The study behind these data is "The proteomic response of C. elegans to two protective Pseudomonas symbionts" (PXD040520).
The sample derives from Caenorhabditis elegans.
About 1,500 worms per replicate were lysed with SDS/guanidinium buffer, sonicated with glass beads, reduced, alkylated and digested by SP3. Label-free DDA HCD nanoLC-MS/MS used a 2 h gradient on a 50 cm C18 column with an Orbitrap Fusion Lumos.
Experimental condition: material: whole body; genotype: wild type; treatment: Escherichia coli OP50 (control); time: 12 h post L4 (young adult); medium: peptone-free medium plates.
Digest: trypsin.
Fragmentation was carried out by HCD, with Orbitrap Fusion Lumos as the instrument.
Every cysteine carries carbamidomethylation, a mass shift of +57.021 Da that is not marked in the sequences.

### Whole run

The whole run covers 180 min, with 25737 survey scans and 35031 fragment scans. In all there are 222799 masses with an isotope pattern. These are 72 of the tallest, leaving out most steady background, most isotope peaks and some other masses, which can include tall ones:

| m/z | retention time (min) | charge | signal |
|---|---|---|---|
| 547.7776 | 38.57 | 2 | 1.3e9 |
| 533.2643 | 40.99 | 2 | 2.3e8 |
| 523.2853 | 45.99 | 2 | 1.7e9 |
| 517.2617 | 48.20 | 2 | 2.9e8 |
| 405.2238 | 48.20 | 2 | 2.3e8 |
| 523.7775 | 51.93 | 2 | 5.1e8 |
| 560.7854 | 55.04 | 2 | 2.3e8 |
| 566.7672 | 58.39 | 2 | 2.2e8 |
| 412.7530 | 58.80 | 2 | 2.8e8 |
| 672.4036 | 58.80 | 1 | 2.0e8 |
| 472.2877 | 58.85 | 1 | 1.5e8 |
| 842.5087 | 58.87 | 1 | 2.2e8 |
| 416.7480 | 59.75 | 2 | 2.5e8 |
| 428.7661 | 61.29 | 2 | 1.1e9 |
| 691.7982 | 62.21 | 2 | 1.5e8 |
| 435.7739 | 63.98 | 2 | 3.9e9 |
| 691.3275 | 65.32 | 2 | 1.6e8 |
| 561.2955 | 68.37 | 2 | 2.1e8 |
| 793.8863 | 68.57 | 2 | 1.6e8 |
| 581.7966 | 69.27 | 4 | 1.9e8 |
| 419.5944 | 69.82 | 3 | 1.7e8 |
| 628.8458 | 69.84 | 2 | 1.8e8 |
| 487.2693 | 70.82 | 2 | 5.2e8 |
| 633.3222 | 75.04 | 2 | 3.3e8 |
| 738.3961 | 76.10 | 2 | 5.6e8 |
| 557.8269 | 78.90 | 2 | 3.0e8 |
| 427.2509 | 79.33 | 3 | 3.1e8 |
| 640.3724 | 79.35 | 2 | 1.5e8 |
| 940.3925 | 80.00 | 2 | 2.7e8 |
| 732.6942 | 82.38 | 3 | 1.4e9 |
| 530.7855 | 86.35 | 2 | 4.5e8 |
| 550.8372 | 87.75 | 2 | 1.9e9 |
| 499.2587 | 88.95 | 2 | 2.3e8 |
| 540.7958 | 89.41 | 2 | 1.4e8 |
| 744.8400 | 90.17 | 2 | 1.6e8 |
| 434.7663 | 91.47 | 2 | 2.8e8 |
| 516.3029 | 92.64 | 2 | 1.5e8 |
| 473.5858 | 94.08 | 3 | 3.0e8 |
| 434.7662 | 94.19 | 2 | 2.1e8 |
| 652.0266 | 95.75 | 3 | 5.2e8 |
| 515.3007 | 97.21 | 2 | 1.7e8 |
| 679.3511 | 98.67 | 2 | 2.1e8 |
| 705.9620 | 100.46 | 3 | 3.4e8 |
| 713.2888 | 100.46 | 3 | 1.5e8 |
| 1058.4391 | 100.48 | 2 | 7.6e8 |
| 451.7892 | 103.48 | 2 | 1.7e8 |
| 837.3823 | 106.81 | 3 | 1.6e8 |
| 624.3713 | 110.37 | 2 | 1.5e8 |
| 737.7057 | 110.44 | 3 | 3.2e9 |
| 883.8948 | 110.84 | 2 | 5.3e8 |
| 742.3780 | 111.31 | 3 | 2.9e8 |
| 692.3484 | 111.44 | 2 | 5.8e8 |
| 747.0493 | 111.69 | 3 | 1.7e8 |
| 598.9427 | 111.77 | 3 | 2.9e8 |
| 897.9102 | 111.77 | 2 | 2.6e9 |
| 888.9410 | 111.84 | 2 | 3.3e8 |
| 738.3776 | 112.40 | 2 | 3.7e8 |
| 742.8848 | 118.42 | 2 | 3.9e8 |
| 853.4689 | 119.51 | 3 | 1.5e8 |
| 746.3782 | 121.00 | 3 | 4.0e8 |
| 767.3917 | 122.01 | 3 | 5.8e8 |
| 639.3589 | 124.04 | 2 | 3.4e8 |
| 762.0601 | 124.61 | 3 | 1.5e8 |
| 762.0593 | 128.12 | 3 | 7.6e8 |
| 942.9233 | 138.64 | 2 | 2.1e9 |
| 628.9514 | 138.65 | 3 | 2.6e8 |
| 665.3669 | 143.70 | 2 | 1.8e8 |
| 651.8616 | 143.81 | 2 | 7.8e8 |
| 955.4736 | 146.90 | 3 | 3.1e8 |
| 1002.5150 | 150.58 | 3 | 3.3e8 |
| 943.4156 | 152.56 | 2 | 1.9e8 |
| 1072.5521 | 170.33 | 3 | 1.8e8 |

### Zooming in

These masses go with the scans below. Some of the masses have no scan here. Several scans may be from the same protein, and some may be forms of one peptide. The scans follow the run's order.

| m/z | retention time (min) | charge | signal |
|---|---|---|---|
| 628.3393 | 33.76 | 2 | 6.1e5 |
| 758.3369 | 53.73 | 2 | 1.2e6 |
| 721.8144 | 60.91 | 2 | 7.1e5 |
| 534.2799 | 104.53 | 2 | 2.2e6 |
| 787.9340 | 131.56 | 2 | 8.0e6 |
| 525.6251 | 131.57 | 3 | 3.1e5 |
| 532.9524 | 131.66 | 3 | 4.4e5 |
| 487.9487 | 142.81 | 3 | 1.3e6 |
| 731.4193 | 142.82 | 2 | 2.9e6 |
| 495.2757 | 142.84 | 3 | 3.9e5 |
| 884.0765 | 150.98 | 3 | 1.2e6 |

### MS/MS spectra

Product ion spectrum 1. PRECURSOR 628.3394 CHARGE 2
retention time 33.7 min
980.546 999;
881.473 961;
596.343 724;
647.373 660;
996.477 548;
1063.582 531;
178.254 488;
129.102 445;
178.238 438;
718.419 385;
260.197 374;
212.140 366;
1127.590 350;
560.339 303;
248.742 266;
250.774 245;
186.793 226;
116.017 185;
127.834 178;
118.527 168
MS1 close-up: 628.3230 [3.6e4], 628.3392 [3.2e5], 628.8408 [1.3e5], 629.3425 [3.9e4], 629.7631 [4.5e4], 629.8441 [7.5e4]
Potential peptides: {"KM[Oxidation]VYASSAAAIK": "99%"}
Annotated peaks: y(1)-H2O = 129.102; b(2)-CH4SO = 212.140; y(2) = 260.197; y(6) = 560.339; p-CH4SO++ = 596.343; y(7) = 647.373; y(8) = 718.419; y(9) = 881.473; y(10) = 980.546; b(10) = 996.477; y(11)-CH4SO = 1063.582; y(11) = 1127.590

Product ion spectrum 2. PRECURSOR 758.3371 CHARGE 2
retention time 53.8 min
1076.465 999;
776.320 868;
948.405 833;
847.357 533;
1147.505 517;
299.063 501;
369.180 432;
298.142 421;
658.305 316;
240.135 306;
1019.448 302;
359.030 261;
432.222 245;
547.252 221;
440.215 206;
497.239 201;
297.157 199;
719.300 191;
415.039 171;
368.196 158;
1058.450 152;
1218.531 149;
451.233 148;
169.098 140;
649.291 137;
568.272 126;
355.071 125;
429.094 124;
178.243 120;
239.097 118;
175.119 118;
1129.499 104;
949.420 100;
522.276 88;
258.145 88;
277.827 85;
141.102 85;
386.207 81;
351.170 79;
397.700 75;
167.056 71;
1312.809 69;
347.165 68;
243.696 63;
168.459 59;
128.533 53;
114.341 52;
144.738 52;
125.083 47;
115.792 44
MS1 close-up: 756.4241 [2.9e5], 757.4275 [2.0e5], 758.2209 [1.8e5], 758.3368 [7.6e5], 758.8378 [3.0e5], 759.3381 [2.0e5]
Potential peptides: {"[Acetyl]-SAPAAGATAGGDDAADR": "99%"}
Annotated peaks: int AP-CO = 141.102; int AP = 169.098; y(1) = 175.119; int APA = 240.135; int PAAG = 297.157; b(3) = 298.142; b(4)-H2O = 351.170; int PAAGA = 368.196; b(4) = 369.180; y(4) = 432.222; b(5) = 440.215; b(6) = 497.239; y(5) = 547.252; b(7) = 568.272; y(15)-H2O++ = 649.291; y(15)++ = 658.305; y(7) = 719.300; y(8) = 776.320; y(9) = 847.357; y(10) = 948.405; y(11) = 1019.448; y(12)-H2O = 1058.450; y(12) = 1076.465; y(13)-H2O = 1129.499; y(13) = 1147.505; y(14) = 1218.531

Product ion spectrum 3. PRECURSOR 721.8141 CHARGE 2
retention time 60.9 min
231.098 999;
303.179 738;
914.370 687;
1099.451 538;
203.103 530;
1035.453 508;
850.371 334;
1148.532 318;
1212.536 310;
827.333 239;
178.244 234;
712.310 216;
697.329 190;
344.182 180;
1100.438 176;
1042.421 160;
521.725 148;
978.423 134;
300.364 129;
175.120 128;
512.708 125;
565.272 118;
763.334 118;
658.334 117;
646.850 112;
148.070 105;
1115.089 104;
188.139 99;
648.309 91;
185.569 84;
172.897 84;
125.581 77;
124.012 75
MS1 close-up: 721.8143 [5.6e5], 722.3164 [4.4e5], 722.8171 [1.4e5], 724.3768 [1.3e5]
Potential peptides: {"TELGQSDM[Oxidation]FDQR": "99%"}
Annotated peaks: y(1) = 175.120; a(2) = 203.103; b(2) = 231.098; y(2) = 303.179; b(3) = 344.182; y(8)-H2O++ = 512.708; y(8)++ = 521.725; y(4) = 565.272; y(5)-CH4SO = 648.309; y(5) = 712.310; y(6)-CH4SO = 763.334; y(6) = 827.333; y(7)-CH4SO = 850.371; y(7) = 914.370; y(9)-CH4SO = 1035.453; y(8) = 1042.421; y(9) = 1099.451; y(10)-CH4SO = 1148.532; y(10) = 1212.536

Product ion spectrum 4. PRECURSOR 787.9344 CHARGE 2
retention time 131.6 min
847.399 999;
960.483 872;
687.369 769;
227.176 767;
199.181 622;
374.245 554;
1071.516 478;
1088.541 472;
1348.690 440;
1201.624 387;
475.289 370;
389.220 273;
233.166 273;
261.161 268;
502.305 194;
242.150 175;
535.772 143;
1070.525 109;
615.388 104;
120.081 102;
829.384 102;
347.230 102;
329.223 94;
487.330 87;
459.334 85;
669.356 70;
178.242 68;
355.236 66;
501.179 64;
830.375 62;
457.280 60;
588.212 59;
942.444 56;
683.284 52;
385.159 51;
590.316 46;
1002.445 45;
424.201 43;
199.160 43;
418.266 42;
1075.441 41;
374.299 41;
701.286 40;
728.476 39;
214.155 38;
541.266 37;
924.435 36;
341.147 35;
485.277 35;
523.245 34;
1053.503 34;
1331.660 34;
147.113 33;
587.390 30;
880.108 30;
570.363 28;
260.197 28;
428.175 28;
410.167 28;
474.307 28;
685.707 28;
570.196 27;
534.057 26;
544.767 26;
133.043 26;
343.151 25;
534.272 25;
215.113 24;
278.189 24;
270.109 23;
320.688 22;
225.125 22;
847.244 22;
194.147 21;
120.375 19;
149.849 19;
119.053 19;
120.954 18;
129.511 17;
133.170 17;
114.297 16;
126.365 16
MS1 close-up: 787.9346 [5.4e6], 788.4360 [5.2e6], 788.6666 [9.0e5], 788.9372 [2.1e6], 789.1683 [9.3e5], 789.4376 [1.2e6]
Potential peptides: {"IIFLQICPDGASIK": "99%"}
Annotated peaks: Imm-F = 120.081; Imm-C(cam) = 133.043; y(1) = 147.113; a(2) = 199.181; int LQ-CO = 214.155; b(2) = 227.176; int IF-CO = 233.166; int LQ = 242.150; y(2) = 260.197; int IF = 261.161; int PDG = 270.109; y(3)-H2O = 329.223; int PDGA = 341.147; y(3) = 347.230; int LQI = 355.236; b(3) = 374.245; int FLQ = 389.220; y(4) = 418.266; y(8)++ = 424.201; y(5)-H2O = 457.280; a(4) = 459.334; y(5) = 475.289; b(4) = 487.330; int IFLQ = 502.305; y(10)-H2O++ = 535.772; int PDGASI = 541.266; a(5) = 587.390; y(6) = 590.316; b(5) = 615.388; y(7)-H2O = 669.356; y(7) = 687.369; b(6) = 728.476; y(8)-H2O = 829.384; y(8)-NH3 = 830.375; y(8) = 847.399; y(9) = 960.483; y(10)-H2O = 1070.525; y(10)-NH3 = 1071.516; y(10) = 1088.541; y(11) = 1201.624; y(12)-NH3 = 1331.660; y(12) = 1348.690

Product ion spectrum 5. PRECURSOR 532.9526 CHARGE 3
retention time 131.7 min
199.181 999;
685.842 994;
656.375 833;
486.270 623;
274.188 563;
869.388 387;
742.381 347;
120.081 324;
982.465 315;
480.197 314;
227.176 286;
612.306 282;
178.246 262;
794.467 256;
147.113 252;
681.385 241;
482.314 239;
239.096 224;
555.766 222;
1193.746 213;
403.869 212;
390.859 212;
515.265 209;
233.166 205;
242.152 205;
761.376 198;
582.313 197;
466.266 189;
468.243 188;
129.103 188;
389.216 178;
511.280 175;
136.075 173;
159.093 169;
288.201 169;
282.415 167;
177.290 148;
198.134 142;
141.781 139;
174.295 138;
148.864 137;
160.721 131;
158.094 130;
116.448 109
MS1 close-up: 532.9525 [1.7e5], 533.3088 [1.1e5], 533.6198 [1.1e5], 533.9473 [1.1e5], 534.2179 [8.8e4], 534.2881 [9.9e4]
Compared with scan 4, the neutral mass is about 21.98 Da heavier. Shared peaks include that scan's b(2) and y(1). Shifted by that mass: that scan's y(8) to 869.388, y(9) to 982.465.
Potential peptides: {"IIFLQICPDGASIK, carrying a sodium ion in place of a proton (+21.982 Da) at an undetermined site": "90%"}
Annotated peaks: Imm-F = 120.081; y(1)-H2O = 129.103; y(1) = 147.113; a(2) = 199.181; b(2) = 227.176; int LQIC = 515.265; y(10)++ = 555.766; y(12)++ = 685.842; y(13)++ = 742.381; y(8) = 869.388; y(9) = 982.465

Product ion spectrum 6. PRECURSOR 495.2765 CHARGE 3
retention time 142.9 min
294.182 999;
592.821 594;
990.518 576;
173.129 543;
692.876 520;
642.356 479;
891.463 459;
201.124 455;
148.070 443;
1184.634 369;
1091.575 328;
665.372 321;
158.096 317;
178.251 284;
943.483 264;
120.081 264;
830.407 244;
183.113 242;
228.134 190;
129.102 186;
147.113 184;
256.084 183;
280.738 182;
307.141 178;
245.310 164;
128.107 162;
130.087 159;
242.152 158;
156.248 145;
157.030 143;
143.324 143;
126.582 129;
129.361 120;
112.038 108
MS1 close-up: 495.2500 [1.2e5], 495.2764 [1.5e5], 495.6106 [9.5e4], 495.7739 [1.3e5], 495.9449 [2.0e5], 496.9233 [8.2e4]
Potential peptides: {"VTVAGLILAGSADFK with a sodium ion in place of a proton (+21.982 Da); the site is not settled": "90%"}
Annotated peaks: Imm-F = 120.081; y(1)-H2O = 129.102; y(1)-NH3 = 130.087; y(1) = 147.113; a(2) = 173.129; b(2)-H2O = 183.113; b(2) = 201.124; int VAG = 228.134; int AGL = 242.152; y(2) = 294.182; y(12)++ = 592.821; y(13)++ = 642.356; y(14)++ = 692.876; y(8) = 830.407; y(9) = 943.483; y(12) = 1184.634

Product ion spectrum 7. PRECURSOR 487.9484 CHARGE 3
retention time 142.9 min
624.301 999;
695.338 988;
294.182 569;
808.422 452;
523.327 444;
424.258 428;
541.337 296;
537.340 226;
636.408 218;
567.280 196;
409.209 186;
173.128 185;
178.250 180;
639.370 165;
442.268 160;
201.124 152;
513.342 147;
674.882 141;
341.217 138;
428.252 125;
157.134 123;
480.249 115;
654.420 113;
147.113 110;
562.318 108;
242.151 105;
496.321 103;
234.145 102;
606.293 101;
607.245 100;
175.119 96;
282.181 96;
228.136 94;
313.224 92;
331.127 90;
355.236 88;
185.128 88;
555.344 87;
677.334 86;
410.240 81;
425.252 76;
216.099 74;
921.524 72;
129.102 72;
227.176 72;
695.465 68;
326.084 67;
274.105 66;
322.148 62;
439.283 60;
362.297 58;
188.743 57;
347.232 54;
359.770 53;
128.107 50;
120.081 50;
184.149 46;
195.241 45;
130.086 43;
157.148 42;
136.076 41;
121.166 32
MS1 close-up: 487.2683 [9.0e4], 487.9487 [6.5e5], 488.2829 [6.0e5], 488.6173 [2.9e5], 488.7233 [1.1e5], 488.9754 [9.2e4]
Compared with scan 6, this peptide measures about 21.98 Da lighter. Shared peaks include scan 6's b(2), y(1) and y(2). Moved by the same mass: scan 6's y(8) to 808.422.
Potential peptides: {"VTVAGLILAGSADFK": "99%"}
Annotated peaks: Imm-F = 120.081; y(1)-H2O = 129.102; y(1)-NH3 = 130.086; y(1) = 147.113; int LA-CO = 157.134; a(2) = 173.128; int LA = 185.128; b(2) = 201.124; int AGS = 216.099; int LI = 227.176; int VAG = 228.136; int AGL = 242.151; int SAD = 274.105; b(3)-H2O = 282.181; y(2) = 294.182; int GSAD = 331.127; int VAGL = 341.217; int AGLI = 355.236; y(3) = 409.209; b(5)-H2O = 410.240; b(5) = 428.252; y(4) = 480.249; a(6) = 513.342; b(6)-H2O = 523.327; b(6) = 541.337; y(5) = 567.280; y(6)-H2O = 606.293; y(6) = 624.301; b(7)-H2O = 636.408; b(7) = 654.420; y(7)-H2O = 677.334; y(7) = 695.338; y(8) = 808.422

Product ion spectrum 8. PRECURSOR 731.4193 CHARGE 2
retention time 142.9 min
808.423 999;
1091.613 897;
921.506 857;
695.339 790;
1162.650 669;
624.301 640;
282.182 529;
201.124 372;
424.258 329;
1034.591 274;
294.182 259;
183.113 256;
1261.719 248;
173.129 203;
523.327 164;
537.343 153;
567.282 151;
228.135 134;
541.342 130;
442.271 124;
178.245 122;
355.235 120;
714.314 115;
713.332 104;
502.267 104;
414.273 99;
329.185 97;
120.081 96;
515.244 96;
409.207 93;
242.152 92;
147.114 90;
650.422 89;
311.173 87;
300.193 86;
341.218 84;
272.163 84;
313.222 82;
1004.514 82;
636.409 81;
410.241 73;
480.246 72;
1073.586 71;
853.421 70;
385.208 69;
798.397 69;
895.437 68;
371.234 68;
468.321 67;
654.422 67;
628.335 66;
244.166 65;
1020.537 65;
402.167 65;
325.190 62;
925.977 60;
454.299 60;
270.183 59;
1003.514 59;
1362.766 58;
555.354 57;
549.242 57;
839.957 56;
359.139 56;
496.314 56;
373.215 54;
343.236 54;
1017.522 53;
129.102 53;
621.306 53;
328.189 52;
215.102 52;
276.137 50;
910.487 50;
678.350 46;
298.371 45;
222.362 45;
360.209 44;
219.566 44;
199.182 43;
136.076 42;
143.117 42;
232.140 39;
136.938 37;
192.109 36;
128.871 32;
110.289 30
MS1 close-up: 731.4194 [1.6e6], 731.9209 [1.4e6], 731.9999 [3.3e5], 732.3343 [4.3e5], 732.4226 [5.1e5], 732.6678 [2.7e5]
Same neutral mass as scan 7, at another charge and at about the same time. The peaks in common include scan 7's y(1), y(2), y(3), y(4), y(5), y(6), y(7) and y(8).
Potential peptides: {"VTVAGLILAGSADFK": "99%"}
Annotated peaks: Imm-F = 120.081; y(1)-H2O = 129.102; y(1) = 147.114; a(2) = 173.129; b(2)-H2O = 183.113; b(2) = 201.124; int VAG = 228.135; int AGL = 242.152; int TVA = 272.163; b(3)-H2O = 282.182; y(2) = 294.182; b(3) = 300.193; int TVAG = 329.185; int VAGL = 341.218; a(4) = 343.236; int AGLI = 355.235; b(4) = 371.234; y(3) = 409.207; b(5)-H2O = 410.241; y(4) = 480.246; b(6)-H2O = 523.327; b(6) = 541.342; y(5) = 567.282; y(6) = 624.301; b(7)-H2O = 636.409; b(7) = 654.422; y(7) = 695.339; y(8) = 808.423; y(9) = 921.506; y(10) = 1034.591; y(11) = 1091.613; y(12) = 1162.650; y(13) = 1261.719; y(14) = 1362.766

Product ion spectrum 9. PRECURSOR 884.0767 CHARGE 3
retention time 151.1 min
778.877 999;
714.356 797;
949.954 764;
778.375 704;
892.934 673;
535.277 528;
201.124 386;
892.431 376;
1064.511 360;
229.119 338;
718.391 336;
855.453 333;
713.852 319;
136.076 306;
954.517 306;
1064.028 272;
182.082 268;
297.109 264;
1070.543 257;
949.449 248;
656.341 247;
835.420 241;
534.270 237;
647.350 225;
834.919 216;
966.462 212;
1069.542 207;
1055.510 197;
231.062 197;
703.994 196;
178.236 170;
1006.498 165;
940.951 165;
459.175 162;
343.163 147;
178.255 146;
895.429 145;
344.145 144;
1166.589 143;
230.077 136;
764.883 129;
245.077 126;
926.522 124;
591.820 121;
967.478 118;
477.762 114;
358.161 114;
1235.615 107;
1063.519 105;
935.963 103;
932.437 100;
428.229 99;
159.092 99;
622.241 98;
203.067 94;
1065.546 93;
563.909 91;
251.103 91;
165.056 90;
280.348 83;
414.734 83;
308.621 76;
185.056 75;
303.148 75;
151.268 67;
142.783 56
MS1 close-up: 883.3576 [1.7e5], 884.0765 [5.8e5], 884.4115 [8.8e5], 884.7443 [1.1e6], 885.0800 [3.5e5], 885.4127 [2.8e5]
Potential peptides: {"YRVDLAHVDLEDELDNIDLDDY": "99%"}
Annotated peaks: Imm-Y = 136.076; y(1) = 182.082; y(2) = 297.109; b(2)-NH3 = 303.148; int LDN = 343.163; int DLD = 344.145; int DLE = 358.161; b(7)++ = 428.229; int DLDD = 459.175; b(8)++ = 477.762; b(4) = 534.270; b(9)++ = 535.277; b(10)++ = 591.820; y(5)-H2O = 622.241; b(5) = 647.350; b(11)++ = 656.341; b(12)++ = 713.852; b(6) = 718.391; b(13)++ = 778.375; b(13)++ isotope = 778.877; b(14)++ = 834.919; b(14)++ isotope = 835.420; b(7) = 855.453; b(15)++ = 892.431; b(15)++ isotope = 892.934; a(8) = 926.522; b(16)-NH3++ = 940.951; b(16)++ = 949.449; b(8) = 954.517; b(18)++ = 1063.519; b(9) = 1069.542; b(9) isotope = 1070.543

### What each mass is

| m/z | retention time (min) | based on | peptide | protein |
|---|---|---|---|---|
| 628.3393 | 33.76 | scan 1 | KM[Oxidation]VYASSAAAIK | F53E2.2 |
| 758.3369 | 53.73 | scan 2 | [Acetyl]-SAPAAGATAGGDDAADR | erfa-1 |
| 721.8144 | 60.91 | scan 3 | TELGQSDM[Oxidation]FDQR | erfa-1 |
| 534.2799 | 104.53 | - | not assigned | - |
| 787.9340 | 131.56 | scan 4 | IIFLQICPDGASIK | F53E2.2 |
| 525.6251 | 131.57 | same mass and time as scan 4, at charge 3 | IIFLQICPDGASIK | F53E2.2 |
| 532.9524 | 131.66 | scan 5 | IIFLQICPDGASIK plus a sodium ion in place of a proton (+21.982 Da), site not determined | F53E2.2 |
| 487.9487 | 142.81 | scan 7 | VTVAGLILAGSADFK | erfa-1 |
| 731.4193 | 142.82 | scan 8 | VTVAGLILAGSADFK | erfa-1 |
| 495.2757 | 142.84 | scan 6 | VTVAGLILAGSADFK plus a sodium ion in place of a proton (+21.982 Da), site not determined | erfa-1 |
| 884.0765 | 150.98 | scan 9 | YRVDLAHVDLEDELDNIDLDDY | erfa-1 |

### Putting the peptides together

- Scans 1, 4 and 5: 2 peptides of Actin-depolymerizing factor 1, isoforms a/b (F53E2.2, Q07750). These scans cover residues 104-117 and 119-130 of its 212 residues.
- Scans 2, 3, 6, 7, 8 and 9: 4 peptides of Eukaryotic peptide chain release factor subunit 1 (erfa-1, O16520). These scans cover residues 2-18, 227-253 and 422-443 of its 593 residues.